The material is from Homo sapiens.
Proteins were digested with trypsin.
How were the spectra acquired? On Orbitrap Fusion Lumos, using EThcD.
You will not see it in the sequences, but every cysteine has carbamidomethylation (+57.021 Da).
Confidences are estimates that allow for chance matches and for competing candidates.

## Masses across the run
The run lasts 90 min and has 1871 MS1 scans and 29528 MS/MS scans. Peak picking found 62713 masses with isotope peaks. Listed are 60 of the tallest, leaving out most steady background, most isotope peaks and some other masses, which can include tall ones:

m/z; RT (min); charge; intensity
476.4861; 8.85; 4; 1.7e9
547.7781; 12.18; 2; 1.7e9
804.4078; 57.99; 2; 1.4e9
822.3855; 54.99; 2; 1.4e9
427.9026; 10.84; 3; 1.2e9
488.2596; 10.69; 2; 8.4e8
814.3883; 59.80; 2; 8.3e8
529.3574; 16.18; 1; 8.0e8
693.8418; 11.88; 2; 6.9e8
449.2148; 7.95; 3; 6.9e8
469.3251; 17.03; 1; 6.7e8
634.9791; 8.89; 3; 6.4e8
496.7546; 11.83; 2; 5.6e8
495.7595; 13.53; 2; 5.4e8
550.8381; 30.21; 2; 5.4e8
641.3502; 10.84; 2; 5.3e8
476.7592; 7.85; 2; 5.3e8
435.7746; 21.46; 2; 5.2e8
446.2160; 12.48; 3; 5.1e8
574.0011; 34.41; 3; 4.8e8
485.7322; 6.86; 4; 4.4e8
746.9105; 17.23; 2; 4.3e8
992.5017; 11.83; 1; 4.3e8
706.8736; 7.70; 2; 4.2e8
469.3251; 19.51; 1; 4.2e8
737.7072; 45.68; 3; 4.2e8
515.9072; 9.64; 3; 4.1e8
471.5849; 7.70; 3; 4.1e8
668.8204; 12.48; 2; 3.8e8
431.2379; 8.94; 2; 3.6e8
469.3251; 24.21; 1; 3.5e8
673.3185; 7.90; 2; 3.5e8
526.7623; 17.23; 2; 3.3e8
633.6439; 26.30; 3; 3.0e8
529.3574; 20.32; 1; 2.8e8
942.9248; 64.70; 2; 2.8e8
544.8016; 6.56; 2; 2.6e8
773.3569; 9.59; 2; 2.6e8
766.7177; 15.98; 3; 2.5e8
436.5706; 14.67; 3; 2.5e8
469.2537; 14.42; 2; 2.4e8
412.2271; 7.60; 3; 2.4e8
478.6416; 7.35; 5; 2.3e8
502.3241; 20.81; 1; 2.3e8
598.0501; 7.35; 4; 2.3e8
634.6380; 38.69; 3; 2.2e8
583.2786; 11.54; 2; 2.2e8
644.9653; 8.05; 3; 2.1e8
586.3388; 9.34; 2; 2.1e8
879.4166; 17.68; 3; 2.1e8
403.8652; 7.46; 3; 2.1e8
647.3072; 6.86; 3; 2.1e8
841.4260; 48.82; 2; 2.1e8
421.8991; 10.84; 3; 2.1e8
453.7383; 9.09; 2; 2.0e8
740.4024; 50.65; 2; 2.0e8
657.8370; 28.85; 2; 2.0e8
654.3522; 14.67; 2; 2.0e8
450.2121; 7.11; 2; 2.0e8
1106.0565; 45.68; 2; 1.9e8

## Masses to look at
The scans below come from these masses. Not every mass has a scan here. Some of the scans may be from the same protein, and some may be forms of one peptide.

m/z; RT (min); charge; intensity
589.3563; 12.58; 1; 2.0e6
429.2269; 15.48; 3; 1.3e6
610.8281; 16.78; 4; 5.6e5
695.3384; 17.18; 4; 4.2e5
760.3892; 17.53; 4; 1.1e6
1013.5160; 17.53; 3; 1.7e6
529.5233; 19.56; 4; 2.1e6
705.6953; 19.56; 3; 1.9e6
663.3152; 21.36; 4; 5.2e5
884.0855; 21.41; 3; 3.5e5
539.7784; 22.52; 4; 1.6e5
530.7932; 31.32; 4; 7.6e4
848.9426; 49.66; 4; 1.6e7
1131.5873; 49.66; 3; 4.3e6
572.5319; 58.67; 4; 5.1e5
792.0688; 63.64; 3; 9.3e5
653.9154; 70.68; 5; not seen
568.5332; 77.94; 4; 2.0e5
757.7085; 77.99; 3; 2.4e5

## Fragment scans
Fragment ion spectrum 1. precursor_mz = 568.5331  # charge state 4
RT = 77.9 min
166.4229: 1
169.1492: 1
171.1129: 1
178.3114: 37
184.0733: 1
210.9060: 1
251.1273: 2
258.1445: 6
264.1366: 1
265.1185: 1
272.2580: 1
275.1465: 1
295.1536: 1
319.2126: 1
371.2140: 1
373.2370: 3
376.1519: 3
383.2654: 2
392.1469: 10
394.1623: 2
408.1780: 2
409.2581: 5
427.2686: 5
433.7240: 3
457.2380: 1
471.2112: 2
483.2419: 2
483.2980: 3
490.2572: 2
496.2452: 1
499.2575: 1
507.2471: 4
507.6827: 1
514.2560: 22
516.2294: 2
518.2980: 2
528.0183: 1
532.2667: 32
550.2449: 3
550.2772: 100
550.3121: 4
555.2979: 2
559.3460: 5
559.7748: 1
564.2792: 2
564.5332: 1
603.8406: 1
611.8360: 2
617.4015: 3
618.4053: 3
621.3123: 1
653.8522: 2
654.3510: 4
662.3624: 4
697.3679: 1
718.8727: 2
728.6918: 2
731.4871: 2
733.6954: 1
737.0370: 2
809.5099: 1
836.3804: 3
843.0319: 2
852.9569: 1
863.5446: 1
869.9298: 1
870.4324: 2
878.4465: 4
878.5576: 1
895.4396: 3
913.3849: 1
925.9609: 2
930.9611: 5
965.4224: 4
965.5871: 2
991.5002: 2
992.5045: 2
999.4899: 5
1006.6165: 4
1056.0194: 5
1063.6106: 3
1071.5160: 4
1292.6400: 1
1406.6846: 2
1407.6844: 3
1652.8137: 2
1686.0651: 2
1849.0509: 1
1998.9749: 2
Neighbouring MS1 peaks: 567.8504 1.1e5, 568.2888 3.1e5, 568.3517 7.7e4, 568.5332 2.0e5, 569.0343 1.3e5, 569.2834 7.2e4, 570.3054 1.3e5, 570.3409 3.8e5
Call: GSELETAMETLINVFHAHSGK
Reliability: firm
From: Protein S100-A1 (S100A1, P23297)
Assigned peaks:
* 499.2575 = y5+
* 555.2979 = y10++
* 611.8360 = y11++
* 662.3624 = y12++
* 878.4465 = y16++
* 275.1465 = z3+
* 483.2419 = z5+
* 433.7240 = z8++
* 654.3510 = z12++
* 718.8727 = z13++
* 870.4324 = z16++
* 991.5002 = z18++
* 1056.0194 = z19++
* 516.2294 = b5+
* 836.3804 = c8+
* 965.4224 = c9+
* 1292.6400 = c12+
* 1406.6846 = c13+
* 1652.8137 = c15+
* 895.4396 = c16++
* 930.9611 = c17++
* 1071.5160 = c20++
* 653.8522 = y12-NH3++
* 869.9298 = y16-NH3++
* 621.3123 = z6+H+
* 564.2792 = prec-NH3++++
* 564.5332 = prec-NH3++++ 13C
* 1407.6844 = c13+ 13C

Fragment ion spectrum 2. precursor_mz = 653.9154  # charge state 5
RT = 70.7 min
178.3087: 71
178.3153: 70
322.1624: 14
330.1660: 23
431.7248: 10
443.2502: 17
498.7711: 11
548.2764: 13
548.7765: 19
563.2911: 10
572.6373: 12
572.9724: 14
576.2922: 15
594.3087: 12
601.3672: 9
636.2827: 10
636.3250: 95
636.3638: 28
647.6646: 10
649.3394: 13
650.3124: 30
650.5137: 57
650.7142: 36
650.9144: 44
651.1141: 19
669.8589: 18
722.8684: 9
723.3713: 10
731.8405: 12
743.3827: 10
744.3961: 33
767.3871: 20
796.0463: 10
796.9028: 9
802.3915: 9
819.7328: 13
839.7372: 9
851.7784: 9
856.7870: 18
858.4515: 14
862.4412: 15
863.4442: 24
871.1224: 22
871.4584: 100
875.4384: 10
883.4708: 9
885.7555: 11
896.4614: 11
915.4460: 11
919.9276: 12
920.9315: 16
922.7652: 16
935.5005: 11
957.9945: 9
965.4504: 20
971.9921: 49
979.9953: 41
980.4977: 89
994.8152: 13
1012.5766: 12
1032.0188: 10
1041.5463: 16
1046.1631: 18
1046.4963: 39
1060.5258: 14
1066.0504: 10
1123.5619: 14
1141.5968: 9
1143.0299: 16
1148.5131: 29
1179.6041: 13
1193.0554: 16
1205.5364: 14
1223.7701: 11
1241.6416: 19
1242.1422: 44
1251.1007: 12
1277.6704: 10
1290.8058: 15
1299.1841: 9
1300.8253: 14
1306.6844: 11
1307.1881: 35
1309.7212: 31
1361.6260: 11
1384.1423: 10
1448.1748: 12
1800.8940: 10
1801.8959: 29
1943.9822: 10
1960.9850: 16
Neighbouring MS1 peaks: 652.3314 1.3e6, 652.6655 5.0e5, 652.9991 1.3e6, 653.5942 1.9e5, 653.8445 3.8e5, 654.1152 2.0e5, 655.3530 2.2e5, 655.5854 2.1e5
Call: DGPMIVHDEHGGVTAGTFCALTTLMHQLEK
Reliability: good
From: Receptor-type tyrosine-protein phosphatase zeta (PTPRZ1, P23471)
Assigned peaks:
* 722.8684 = y12++
* 875.4384 = y15++
* 767.3871 = c7+
* 1148.5131 = c10+
* 1205.5364 = c11+
* 1361.6260 = c13+
* 731.8405 = c14++
* 919.9276 = c18++
* 1193.0554 = c23++
* 922.7652 = c26+++
* 965.4504 = c27+++
* 1046.1631 = c29+++
* 883.4708 = z7+H+
* 650.3124 = prec-H2O^5
* 650.5137 = prec-NH3^5
* 650.7142 = prec-NH3^5 13C
* 650.9144 = prec-NH3^5 13C2
* 651.1141 = prec-NH3^5 13C3
* 723.3713 = y12++ 13C
* 1046.4963 = c29+++ 13C

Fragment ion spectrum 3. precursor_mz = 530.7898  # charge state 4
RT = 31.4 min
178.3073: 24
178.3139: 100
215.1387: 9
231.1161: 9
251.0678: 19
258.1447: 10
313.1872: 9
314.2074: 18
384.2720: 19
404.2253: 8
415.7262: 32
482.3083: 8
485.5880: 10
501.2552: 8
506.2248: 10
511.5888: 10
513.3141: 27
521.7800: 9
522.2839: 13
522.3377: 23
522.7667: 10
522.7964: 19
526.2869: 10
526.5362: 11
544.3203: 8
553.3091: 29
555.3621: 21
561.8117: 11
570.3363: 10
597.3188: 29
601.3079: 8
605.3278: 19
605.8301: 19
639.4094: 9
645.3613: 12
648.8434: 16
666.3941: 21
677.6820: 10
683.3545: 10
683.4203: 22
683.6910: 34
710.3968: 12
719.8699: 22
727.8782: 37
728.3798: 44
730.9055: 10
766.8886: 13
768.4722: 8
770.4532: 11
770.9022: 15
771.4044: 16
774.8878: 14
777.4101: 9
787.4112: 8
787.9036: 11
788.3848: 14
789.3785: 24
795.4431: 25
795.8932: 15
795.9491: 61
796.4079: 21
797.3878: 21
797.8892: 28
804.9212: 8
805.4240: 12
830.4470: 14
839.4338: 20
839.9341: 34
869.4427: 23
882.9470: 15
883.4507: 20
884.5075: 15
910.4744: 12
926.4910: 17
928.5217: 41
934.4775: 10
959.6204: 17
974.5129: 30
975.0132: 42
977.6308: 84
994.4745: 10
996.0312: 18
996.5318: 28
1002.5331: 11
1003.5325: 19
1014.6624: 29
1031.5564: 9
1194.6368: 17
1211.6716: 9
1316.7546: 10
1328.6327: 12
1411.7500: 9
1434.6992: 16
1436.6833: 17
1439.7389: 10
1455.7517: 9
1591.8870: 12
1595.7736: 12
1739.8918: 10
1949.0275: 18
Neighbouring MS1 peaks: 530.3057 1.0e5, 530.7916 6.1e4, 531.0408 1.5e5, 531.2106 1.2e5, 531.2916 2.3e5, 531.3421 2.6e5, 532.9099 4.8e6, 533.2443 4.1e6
Call: RLPEGISASSPVAEEHSLIK
Reliability: firm
From: Isoform 10 of Dystrobrevin alpha (DTNA, Q9Y4J8-10)
Assigned peaks:
* 926.4910 = y8+
* 561.8117 = y10++
* 605.3278 = y11++
* 648.8434 = y12++
* 727.8782 = y14++
* 485.5880 = y14+++
* 710.3968 = z6+
* 839.4338 = z7+
* 910.4744 = z8+
* 597.3188 = z11++
* 719.8699 = z14++
* 804.9212 = z16++
* 869.4427 = z17++
* 974.5129 = z19++
* 553.3091 = b5+
* 666.3941 = b6+
* 384.2720 = c3+
* 513.3141 = c4+
* 570.3363 = c5+
* 683.4203 = c6+
* 770.4532 = c7+
* 928.5217 = c9+
* 1211.6716 = c12+
* 1411.7500 = c14+
* 770.9022 = c15++
* 882.9470 = c17++
* 996.0312 = c19++
* 1194.6368 = z11+H+
* 1439.7389 = z14+H+
* 1949.0275 = z19+H+
* 404.2253 = b8-NH3++
* 526.2869 = prec-H2O++++
* 526.5362 = prec-NH3++++
* 258.1447 = int(GIS)
* 314.2074 = int(SLI)
* 605.8301 = y11++ 13C
* 728.3798 = y14++ 13C
* 771.4044 = c15++ 13C
* 805.4240 = z16++ 13C
* 883.4507 = c17++ 13C
* 975.0132 = z19++ 13C
* 996.5318 = c19++ 13C

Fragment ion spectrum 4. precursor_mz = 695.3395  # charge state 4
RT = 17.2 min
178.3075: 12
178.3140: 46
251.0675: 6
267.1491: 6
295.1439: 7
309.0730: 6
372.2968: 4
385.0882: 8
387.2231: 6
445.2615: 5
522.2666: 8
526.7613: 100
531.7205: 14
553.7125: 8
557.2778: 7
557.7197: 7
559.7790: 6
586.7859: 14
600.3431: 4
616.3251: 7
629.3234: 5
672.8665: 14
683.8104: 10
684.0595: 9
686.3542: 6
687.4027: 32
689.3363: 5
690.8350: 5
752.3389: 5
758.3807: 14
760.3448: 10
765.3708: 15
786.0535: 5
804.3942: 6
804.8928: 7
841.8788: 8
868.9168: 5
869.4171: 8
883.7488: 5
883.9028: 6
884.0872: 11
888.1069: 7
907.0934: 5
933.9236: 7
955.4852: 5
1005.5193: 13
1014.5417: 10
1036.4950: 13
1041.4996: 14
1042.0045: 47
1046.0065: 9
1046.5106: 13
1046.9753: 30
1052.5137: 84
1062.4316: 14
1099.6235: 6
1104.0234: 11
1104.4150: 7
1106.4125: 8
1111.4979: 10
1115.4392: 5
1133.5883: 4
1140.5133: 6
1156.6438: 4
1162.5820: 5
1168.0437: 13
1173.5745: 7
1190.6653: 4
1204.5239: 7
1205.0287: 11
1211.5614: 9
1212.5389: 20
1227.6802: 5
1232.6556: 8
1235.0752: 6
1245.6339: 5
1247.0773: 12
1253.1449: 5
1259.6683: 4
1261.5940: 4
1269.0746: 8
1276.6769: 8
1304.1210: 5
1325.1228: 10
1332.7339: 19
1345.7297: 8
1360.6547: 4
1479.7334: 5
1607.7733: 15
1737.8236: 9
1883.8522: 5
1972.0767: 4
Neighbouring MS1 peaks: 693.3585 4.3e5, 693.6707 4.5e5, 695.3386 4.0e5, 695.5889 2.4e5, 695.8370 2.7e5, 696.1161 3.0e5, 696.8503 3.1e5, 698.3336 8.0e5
Call: LLKEGEEPTVYSDEEEPKDESARK
Reliability: firm
From: Membrane-associated progesterone receptor component 1 (PGRMC1, O00264)
Assigned peaks:
* 760.3448 = y13++
* 841.8788 = y14++
* 1212.5389 = y21++
* 445.2615 = z4+
* 689.3363 = z6+
* 522.2666 = z9++
* 586.7859 = z10++
* 752.3389 = z13++
* 933.9236 = z16++
* 1046.9753 = z18++
* 1111.4979 = z19++
* 1204.5239 = z21++
* 1259.6683 = b11+
* 372.2968 = c3+
* 687.4027 = c6+
* 1014.5417 = c9+
* 1276.6769 = c11+
* 1607.7733 = c14+
* 804.3942 = c14++
* 868.9168 = c15++
* 1046.0065 = c18++
* 1168.0437 = c20++
* 1211.5614 = c21++
* 1247.0773 = c22++
* 1325.1228 = c23++
* 883.7488 = c23+++
* 1173.5745 = z10+H+
* 690.8350 = prec-H2O++++
* 804.8928 = c14++ 13C
* 869.4171 = c15++ 13C
* 884.0872 = c23+++ 13C
* 1046.5106 = c18++ 13C
* 1205.0287 = z21++ 13C

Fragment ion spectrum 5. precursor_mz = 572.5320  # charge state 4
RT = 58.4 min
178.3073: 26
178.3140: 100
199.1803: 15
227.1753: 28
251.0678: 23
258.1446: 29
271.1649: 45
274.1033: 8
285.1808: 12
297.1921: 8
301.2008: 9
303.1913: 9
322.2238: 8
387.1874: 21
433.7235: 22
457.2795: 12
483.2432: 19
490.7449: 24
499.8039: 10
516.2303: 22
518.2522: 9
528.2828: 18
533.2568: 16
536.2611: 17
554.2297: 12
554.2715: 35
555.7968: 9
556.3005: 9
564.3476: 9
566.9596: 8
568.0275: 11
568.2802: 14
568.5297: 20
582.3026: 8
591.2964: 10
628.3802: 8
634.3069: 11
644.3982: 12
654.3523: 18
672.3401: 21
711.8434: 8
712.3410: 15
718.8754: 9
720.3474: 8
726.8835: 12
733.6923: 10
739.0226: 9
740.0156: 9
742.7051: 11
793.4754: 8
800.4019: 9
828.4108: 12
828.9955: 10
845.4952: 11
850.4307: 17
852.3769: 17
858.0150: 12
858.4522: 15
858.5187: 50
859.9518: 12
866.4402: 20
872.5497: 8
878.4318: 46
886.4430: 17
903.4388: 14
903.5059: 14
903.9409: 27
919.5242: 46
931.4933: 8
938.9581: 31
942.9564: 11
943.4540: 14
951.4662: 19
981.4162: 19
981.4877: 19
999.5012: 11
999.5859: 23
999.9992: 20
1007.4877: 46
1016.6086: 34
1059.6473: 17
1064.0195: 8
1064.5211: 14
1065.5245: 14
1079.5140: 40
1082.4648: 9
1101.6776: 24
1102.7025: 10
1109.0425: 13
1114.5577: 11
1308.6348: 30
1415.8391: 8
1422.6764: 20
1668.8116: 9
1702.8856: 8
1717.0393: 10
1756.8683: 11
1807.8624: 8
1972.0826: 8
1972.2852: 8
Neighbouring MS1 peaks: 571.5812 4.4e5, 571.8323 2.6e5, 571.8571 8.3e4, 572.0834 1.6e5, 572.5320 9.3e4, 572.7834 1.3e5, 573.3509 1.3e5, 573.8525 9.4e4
Compared with scan 1, this peptide measures about 16.00 Da heavier. The peaks in common include scan 1's b5+, z5+, z8++, z12++ and z13++. Shifted by that mass: scan 1's c8+ to 852.3769, c9+ to 981.4162, c12+ to 1308.6348, c13+ to 1422.6764, c15+ to 1668.8116.
Call: GSELETAM[+15.9949]ETLINVFHAHSGK
Reliability: firm
From: Protein S100-A1 (S100A1, P23297)
Assigned peaks:
* 726.8835 = y13++
* 800.4019 = y14++
* 886.4430 = y16++
* 591.2964 = y16+++
* 483.2432 = z5+
* 866.4402 = z8+
* 433.7235 = z8++
* 490.7449 = z9++
* 654.3523 = z12++
* 718.8754 = z13++
* 878.4318 = z16++
* 942.9564 = z17++
* 999.5012 = z18++
* 1064.0195 = z19++
* 274.1033 = b3+
* 387.1874 = b4+
* 516.2303 = b5+
* 533.2568 = c5+
* 634.3069 = c6+
* 852.3769 = c8+
* 981.4162 = c9+
* 1082.4648 = c10+
* 1308.6348 = c12+
* 1422.6764 = c13+
* 1668.8116 = c15+
* 903.4388 = c16++
* 938.9581 = c17++
* 1079.5140 = c20++
* 981.4877 = z9+H+
* 1756.8683 = z16+H+
* 568.0275 = prec-H2O++++
* 568.2802 = prec-NH3++++
* 568.5297 = prec-NH3++++ 13C
* 903.9409 = c16++ 13C
* 943.4540 = z17++ 13C
* 999.9992 = z18++ 13C
* 1064.5211 = z19++ 13C

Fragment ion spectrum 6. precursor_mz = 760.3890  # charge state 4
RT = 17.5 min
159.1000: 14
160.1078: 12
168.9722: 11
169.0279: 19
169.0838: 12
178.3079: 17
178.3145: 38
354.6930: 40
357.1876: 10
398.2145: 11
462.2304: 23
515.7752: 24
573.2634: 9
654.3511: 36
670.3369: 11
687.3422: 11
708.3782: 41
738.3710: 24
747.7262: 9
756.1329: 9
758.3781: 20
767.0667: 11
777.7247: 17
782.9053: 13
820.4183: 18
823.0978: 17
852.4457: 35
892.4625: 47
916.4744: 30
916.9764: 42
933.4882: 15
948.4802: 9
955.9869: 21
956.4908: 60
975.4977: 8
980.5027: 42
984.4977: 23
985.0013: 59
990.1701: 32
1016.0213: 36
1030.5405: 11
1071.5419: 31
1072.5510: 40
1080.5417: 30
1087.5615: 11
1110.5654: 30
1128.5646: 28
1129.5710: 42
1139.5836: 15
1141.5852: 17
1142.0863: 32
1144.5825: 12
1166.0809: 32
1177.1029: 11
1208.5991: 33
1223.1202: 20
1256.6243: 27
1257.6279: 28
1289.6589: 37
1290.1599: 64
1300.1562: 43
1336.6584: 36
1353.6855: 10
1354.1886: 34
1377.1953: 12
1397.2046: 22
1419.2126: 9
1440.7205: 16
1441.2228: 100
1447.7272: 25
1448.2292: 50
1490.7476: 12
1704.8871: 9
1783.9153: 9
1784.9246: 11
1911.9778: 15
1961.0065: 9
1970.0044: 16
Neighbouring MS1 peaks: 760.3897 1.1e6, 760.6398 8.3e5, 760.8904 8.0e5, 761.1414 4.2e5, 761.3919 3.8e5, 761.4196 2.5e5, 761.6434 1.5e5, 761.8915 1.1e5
Call: QTSQQPAGPPAQQRPPPQGGPPQPGPGPQR
Reliability: firm
From: Synapsin-1 (SYN1, P17600)
Assigned peaks:
* 708.3782 = y7+
* 354.6930 = y7++
* 933.4882 = y9+
* 1030.5405 = y10+
* 515.7752 = y10++
* 1087.5615 = y11+
* 1144.5825 = y12+
* 1072.5510 = y21++
* 747.7262 = y22+++
* 159.1000 = z1+
* 820.4183 = z8+
* 1071.5419 = z11+
* 1128.5646 = z12+
* 1256.6243 = z13+
* 1353.6855 = z14+
* 852.4457 = z17++
* 916.4744 = z18++
* 980.5027 = z19++
* 1016.0213 = z20++
* 1141.5852 = z23++
* 1177.1029 = z24++
* 1289.6589 = z26++
* 1397.2046 = z28++
* 1447.7272 = z29++
* 573.2634 = b5+
* 738.3710 = b14++
* 1166.0809 = b23++
* 462.2304 = c4+
* 687.3422 = c6+
* 758.3781 = c7+
* 1080.5417 = c11+
* 1208.5991 = c12+
* 1336.6584 = c13+
* 1783.9153 = c17+
* 892.4625 = c17++
* 1911.9778 = c18+
* 956.4908 = c18++
* 985.0013 = c19++
* 1110.5654 = c22++
* 1223.1202 = c24++
* 1300.1562 = c26++
* 1377.1953 = c28++
* 1441.2228 = c29++
* 1129.5710 = z12+H+
* 1257.6279 = z13+H+
* 1704.8871 = z17+H+
* 1961.0065 = z19+H+
* 756.1329 = prec-NH3++++
* 916.9764 = z18++ 13C
* 1142.0863 = z23++ 13C
* 1290.1599 = z26++ 13C
* 1448.2292 = z29++ 13C
* 1784.9246 = c17+ 13C

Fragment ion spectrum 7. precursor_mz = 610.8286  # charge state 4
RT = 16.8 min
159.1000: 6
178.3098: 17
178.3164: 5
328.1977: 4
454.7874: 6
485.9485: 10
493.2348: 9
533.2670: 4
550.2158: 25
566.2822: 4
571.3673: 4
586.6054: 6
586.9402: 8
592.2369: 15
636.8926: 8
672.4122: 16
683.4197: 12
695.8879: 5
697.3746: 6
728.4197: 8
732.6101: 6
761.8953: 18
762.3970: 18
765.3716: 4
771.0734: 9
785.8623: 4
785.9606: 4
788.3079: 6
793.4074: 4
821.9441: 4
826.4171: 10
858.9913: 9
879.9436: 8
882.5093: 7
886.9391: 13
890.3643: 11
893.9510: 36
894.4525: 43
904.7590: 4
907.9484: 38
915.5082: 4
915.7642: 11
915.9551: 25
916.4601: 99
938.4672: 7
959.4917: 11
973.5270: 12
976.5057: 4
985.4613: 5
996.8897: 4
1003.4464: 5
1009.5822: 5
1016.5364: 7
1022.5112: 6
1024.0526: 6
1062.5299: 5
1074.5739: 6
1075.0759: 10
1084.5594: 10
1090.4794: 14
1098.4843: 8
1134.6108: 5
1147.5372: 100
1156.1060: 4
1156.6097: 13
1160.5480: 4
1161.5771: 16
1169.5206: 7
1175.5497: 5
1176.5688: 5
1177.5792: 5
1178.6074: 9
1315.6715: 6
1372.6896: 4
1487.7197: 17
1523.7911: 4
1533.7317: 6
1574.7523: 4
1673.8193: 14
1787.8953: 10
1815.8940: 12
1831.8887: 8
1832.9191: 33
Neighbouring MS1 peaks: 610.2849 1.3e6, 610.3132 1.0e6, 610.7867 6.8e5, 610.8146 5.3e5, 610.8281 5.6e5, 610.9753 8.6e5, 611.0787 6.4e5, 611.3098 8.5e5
Call: KQSPPKKPAPVPAEPFDNTTYK
Reliability: firm
From: NADH dehydrogenase [ubiquinone] flavoprotein 3, mitochondrial (NDUFV3, P56181)
Assigned peaks:
* 985.4613 = y8+
* 493.2348 = y8++
* 1098.4843 = z9+
* 1169.5206 = z10+
* 1533.7317 = z14+
* 879.9436 = z16++
* 1084.5594 = z20++
* 728.4197 = b14++
* 485.9485 = b14+++
* 683.4197 = c6+
* 454.7874 = c8++
* 636.8926 = c12++
* 672.4122 = c13++
* 858.9913 = c16++
* 973.5270 = c18++
* 1024.0526 = c19++
* 1074.5739 = c20++
* 1156.1060 = c21++
* 771.0734 = c21+++
* 1075.0759 = c20++ 13C

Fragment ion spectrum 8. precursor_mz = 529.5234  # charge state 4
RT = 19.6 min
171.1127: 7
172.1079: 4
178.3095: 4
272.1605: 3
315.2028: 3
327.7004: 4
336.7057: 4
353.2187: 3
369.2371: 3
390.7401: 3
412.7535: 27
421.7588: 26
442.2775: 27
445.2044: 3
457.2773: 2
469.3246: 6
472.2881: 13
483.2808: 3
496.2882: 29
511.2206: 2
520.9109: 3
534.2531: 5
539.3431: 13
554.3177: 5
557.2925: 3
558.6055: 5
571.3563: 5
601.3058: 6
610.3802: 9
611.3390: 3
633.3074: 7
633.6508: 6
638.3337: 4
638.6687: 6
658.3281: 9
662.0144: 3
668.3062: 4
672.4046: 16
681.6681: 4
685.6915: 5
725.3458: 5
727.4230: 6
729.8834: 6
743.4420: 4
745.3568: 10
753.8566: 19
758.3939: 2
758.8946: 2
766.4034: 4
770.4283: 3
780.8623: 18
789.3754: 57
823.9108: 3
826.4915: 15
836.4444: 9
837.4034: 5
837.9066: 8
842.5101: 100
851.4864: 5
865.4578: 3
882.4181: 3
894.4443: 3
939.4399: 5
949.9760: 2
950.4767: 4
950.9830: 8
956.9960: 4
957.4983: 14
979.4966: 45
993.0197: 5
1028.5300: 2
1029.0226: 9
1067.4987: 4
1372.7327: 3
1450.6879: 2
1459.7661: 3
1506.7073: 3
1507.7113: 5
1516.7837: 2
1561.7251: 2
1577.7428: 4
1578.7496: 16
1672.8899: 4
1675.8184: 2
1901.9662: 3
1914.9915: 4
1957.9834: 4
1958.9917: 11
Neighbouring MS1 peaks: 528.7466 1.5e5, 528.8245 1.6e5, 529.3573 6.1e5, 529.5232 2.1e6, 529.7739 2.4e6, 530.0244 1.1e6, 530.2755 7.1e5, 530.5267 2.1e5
Call: DASPGRGSHGQTPSPGALPLGR
Reliability: firm
From: Synapsin-1 (SYN1, P17600)
Assigned peaks:
* 442.2775 = y4+
* 390.7401 = y8++
* 766.4034 = y16++
* 539.3431 = z5+
* 610.3802 = z6+
* 851.4864 = z9+
* 729.8834 = z15++
* 758.3939 = z16++
* 836.4444 = z17++
* 956.9960 = z20++
* 638.3337 = z20+++
* 662.0144 = z21+++
* 668.3062 = b14++
* 780.8623 = b17++
* 520.9109 = b17+++
* 837.4034 = b18++
* 558.6055 = b18+++
* 445.2044 = c5+
* 601.3058 = c6+
* 658.3281 = c7+
* 745.3568 = c8+
* 882.4181 = c9+
* 939.4399 = c10+
* 1067.4987 = c11+
* 534.2531 = c11++
* 633.3074 = c13++
* 725.3458 = c15++
* 1506.7073 = c16+
* 753.8566 = c16++
* 1577.7428 = c17+
* 789.3754 = c17++
* 894.4443 = c19++
* 950.9830 = c20++
* 1957.9834 = c21+
* 979.4966 = c21++
* 1372.7327 = z14+H+
* 1459.7661 = z15+H+
* 1516.7837 = z16+H+
* 1672.8899 = z17+H+
* 171.1127 = int(LG)
* 638.6687 = z20+++ 13C
* 758.8946 = z16++ 13C
* 837.9066 = b18++ 13C
* 1507.7113 = c16+ 13C

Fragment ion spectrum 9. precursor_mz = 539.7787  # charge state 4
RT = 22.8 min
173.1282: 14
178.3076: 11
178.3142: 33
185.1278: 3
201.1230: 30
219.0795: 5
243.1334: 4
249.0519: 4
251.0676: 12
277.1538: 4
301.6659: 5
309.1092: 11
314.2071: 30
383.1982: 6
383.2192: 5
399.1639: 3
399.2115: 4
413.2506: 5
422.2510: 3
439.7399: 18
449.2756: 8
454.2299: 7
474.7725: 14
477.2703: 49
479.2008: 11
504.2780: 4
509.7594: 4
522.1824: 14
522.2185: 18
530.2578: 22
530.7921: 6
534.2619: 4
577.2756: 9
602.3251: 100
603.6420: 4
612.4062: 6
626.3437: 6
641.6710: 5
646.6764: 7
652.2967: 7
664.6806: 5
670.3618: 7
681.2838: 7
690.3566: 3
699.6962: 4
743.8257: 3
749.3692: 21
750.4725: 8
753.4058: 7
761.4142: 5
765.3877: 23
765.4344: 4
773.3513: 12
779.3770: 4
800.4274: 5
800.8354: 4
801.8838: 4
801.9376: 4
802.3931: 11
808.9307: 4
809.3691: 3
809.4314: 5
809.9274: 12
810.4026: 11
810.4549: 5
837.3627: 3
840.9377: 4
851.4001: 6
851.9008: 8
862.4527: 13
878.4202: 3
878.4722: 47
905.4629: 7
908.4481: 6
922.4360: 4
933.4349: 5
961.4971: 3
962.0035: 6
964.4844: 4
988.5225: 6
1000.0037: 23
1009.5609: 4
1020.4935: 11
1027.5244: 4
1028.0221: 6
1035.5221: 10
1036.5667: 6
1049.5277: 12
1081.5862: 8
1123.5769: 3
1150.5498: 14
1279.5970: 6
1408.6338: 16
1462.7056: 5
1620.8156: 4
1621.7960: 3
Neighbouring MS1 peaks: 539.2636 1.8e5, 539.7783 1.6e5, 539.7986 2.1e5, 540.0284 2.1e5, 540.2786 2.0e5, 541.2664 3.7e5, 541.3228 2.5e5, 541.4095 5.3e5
Call: SMLESSNRLDEEHRLIAR
Reliability: firm
From: a variant or close relative of Isoform 10 of Dystrobrevin alpha (DTNA, Q9Y4J8-10)
Assigned peaks:
* 626.3437 = y10++
* 761.4142 = y12++
* 646.6764 = y16+++
* 690.3566 = y17+++
* 612.4062 = z5+
* 504.2780 = z8++
* 753.4058 = z12++
* 603.6420 = z15+++
* 961.4971 = z16++
* 219.0795 = b2+
* 652.2967 = c6+
* 922.4360 = c8+
* 1035.5221 = c9+
* 1150.5498 = c10+
* 1279.5970 = c11+
* 1408.6338 = c12+
* 773.3513 = c13++
* 851.4001 = c14++
* 964.4844 = c16++
* 1000.0037 = c17++
* 750.4725 = z6+H+
* 1123.5769 = z9+H+
* 851.9008 = c14++ 13C
* 962.0035 = z16++ 13C

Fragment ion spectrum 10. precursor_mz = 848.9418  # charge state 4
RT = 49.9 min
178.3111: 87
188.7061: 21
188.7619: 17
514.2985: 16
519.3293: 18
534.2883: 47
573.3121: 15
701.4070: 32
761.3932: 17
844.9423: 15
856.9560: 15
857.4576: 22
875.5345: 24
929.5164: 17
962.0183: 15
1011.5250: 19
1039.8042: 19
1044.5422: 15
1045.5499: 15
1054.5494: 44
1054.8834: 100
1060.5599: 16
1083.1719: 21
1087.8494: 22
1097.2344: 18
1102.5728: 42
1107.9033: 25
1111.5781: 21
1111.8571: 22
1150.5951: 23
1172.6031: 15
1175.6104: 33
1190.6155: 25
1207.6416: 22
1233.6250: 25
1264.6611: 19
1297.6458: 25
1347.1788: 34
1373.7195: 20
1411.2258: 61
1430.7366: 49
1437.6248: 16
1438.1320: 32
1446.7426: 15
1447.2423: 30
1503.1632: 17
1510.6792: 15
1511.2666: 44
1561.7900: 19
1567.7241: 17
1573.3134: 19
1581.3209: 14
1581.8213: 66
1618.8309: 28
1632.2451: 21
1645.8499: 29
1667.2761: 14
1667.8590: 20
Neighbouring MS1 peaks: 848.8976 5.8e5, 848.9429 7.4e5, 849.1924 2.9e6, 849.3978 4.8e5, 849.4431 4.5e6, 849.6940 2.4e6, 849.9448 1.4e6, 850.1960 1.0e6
Call: SQSLTNAFNLPEPAPPRPSLSQDEVKAETIR
Reliability: firm
From: Synapsin-1 (SYN1, P17600)
Assigned peaks:
* 1060.5599 = y9+
* 962.0183 = y17++
* 573.3121 = z5+
* 701.4070 = z6+
* 929.5164 = z8+
* 1044.5422 = z9+
* 1172.6031 = z10+
* 856.9560 = z15++
* 1102.5728 = z20++
* 1207.6416 = z22++
* 1264.6611 = z23++
* 1373.7195 = z25++
* 1430.7366 = z26++
* 1581.3209 = z29++
* 1054.5494 = z29+++
* 1097.2344 = z30+++
* 534.2883 = c5+
* 1190.6155 = c11+
* 1011.5250 = c19++
* 1111.5781 = c21++
* 1175.6104 = c22++
* 1297.6458 = c24++
* 1347.1788 = c25++
* 1411.2258 = c26++
* 1446.7426 = c27++
* 1511.2666 = c28++
* 1561.7900 = c29++
* 1150.5951 = y21-NH3++
* 1045.5499 = z9+H+
* 857.4576 = z15++ 13C
* 1054.8834 = z29+++ 13C
* 1447.2423 = c27++ 13C

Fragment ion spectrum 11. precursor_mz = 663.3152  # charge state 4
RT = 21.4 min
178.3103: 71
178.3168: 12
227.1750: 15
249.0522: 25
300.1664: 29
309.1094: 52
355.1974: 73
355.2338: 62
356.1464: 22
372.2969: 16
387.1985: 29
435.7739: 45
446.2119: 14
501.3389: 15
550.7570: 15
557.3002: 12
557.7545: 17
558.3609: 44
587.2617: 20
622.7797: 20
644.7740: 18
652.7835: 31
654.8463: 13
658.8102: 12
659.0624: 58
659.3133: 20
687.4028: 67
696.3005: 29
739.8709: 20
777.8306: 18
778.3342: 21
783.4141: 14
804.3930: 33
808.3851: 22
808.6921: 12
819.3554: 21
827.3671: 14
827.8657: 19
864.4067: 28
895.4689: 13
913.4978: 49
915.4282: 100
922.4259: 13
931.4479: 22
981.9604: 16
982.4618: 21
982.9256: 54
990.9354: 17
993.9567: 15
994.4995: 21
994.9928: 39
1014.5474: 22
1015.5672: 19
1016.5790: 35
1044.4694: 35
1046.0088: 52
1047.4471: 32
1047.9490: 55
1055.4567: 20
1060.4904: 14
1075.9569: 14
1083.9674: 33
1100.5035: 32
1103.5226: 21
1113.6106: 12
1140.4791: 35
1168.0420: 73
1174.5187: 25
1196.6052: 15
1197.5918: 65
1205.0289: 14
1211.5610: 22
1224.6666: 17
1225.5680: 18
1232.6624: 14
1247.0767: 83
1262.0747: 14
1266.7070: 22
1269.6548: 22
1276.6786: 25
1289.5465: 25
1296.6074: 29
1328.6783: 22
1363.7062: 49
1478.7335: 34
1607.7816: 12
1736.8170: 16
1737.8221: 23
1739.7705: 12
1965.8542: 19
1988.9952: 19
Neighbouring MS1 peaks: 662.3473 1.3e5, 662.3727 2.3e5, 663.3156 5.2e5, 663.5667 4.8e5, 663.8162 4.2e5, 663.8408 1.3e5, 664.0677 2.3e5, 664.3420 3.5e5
Against scan 4, the neutral mass is about 128.10 Da lighter. Shared peaks include scan 4's c9+, c11+, c14+, c14++, c18++, c20++, c21++ and c22++. Shifted by that mass, divided by the ion's charge: that scan's y13++ to 696.3005 (y12++ here), y14++ to 777.8306 (y13++ here), z18++ to 982.9256 (z17++ here), z19++ to 1047.4471 (z18++ here), z21++ to 1140.4791 (z20++ here).
Call: LLKEGEEPTVYSDEEEPKDESAR
Reliability: firm
From: Membrane-associated progesterone receptor component 1 (PGRMC1, O00264)
Assigned peaks:
* 931.4479 = y8+
* 1060.4904 = y9+
* 652.7835 = y11++
* 696.3005 = y12++
* 777.8306 = y13++
* 827.3671 = y14++
* 990.9354 = y17++
* 1055.4567 = y18++
* 1083.9674 = y19++
* 808.6921 = y21+++
* 446.2119 = z4+
* 915.4282 = z8+
* 1044.4694 = z9+
* 587.2617 = z10++
* 644.7740 = z11++
* 819.3554 = z14++
* 982.9256 = z17++
* 1047.4471 = z18++
* 1075.9569 = z19++
* 1140.4791 = z20++
* 227.1750 = b2+
* 372.2969 = c3+
* 501.3389 = c4+
* 558.3609 = c5+
* 687.4028 = c6+
* 913.4978 = c8+
* 1014.5474 = c9+
* 1113.6106 = c10+
* 1276.6786 = c11+
* 1363.7062 = c12+
* 1478.7335 = c13+
* 739.8709 = c13++
* 1607.7816 = c14+
* 804.3930 = c14++
* 1736.8170 = c15+
* 981.9604 = c17++
* 1046.0088 = c18++
* 1103.5226 = c19++
* 1168.0420 = c20++
* 1211.5610 = c21++
* 1247.0767 = c22++
* 1174.5187 = z10+H+
* 1289.5465 = z11+H+
* 1965.8542 = z17+H+
* 1328.6783 = b12-H2O+
* 658.8102 = prec-H2O++++
* 659.0624 = prec-NH3++++
* 355.1974 = int(EPK)
* 356.1464 = int(EEP)
* 659.3133 = prec-NH3++++ 13C
* 778.3342 = y13++ 13C
* 827.8657 = y14++ 13C
* 982.4618 = c17++ 13C
* 1047.9490 = z18++ 13C
* 1737.8221 = c15+ 13C

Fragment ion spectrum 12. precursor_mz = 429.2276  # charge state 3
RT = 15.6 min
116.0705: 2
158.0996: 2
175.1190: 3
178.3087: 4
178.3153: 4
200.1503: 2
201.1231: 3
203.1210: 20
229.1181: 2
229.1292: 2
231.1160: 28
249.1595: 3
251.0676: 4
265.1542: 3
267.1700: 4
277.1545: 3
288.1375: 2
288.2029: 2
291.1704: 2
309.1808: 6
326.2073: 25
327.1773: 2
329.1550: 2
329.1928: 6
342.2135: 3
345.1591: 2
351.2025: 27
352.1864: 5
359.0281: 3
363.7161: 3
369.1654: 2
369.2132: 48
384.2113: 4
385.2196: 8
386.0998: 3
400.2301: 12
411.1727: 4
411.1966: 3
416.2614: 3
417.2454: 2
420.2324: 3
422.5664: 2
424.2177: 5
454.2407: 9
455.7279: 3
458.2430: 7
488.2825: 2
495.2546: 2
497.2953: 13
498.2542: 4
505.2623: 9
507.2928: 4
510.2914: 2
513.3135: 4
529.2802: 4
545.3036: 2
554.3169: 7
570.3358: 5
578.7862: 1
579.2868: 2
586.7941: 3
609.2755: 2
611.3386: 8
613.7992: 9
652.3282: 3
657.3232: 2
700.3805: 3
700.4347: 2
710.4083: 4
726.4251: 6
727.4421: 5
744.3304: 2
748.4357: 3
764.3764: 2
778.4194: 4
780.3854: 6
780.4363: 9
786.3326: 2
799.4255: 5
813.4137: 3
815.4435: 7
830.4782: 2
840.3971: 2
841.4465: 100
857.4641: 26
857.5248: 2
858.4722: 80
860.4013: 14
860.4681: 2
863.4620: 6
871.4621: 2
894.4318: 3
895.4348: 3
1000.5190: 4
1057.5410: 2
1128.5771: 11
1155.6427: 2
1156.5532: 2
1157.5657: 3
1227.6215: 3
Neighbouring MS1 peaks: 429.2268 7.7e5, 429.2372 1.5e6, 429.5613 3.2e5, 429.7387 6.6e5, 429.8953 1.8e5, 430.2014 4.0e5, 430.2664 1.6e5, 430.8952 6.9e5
Call: LYVNQLDHGAR
Reliability: good
From: Isoform 10 of Dystrobrevin alpha (DTNA, Q9Y4J8-10)
Assigned peaks:
* 175.1190 = y1+
* 455.7279 = y8++
* 505.2623 = y9++
* 586.7941 = y10++
* 424.2177 = z4+
* 652.3282 = z6+
* 780.3854 = z7+
* 894.4318 = z8+
* 1156.5532 = z10+
* 578.7862 = z10++
* 277.1545 = b2+
* 507.2928 = c4+
* 748.4357 = c6+
* 863.4620 = c7+
* 1000.5190 = c8+
* 1057.5410 = c9+
* 529.2802 = c9++
* 1128.5771 = c10+
* 229.1292 = y2-NH3+
* 895.4348 = z8+H+
* 1157.5657 = z10+H+
* 249.1595 = a2+

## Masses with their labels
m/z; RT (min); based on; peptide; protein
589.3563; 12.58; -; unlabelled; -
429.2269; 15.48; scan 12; LYVNQLDHGAR; DTNA
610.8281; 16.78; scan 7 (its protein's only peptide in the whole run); KQSPPKKPAPVPAEPFDNTTYK; NDUFV3 (rests on one peptide)
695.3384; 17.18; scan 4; LLKEGEEPTVYSDEEEPKDESARK; PGRMC1
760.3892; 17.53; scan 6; QTSQQPAGPPAQQRPPPQGGPPQPGPGPQR; SYN1
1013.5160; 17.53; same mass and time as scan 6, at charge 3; QTSQQPAGPPAQQRPPPQGGPPQPGPGPQR; SYN1
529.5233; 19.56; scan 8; DASPGRGSHGQTPSPGALPLGR; SYN1
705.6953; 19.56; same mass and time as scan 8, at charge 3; DASPGRGSHGQTPSPGALPLGR; SYN1
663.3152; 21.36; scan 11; LLKEGEEPTVYSDEEEPKDESAR; PGRMC1
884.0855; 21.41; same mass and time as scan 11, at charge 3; LLKEGEEPTVYSDEEEPKDESAR; PGRMC1
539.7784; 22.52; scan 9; SMLESSNRLDEEHRLIAR; a variant or close relative of DTNA
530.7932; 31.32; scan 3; RLPEGISASSPVAEEHSLIK; DTNA
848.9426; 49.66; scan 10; SQSLTNAFNLPEPAPPRPSLSQDEVKAETIR; SYN1
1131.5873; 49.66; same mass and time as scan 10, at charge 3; SQSLTNAFNLPEPAPPRPSLSQDEVKAETIR; SYN1
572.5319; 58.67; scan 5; GSELETAM[+15.9949]ETLINVFHAHSGK; S100A1
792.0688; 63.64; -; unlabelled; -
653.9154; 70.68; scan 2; DGPMIVHDEHGGVTAGTFCALTTLMHQLEK; PTPRZ1
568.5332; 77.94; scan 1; GSELETAMETLINVFHAHSGK; S100A1
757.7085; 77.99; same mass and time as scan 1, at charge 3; GSELETAMETLINVFHAHSGK; S100A1

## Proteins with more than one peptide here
- Scans 3, 9 and 12: 3 peptides of Isoform 10 of Dystrobrevin alpha (DTNA, Q9Y4J8-10) or of its close relatives.
- Scans 4 and 11: 2 peptides of Membrane-associated progesterone receptor component 1 (PGRMC1, O00264). These scans cover residues 170-193 of its 195 residues.
- Scans 6, 8 and 10: 3 peptides of Synapsin-1 (SYN1, P17600). These scans cover residues 425-476 and 663-693 of its 705 residues.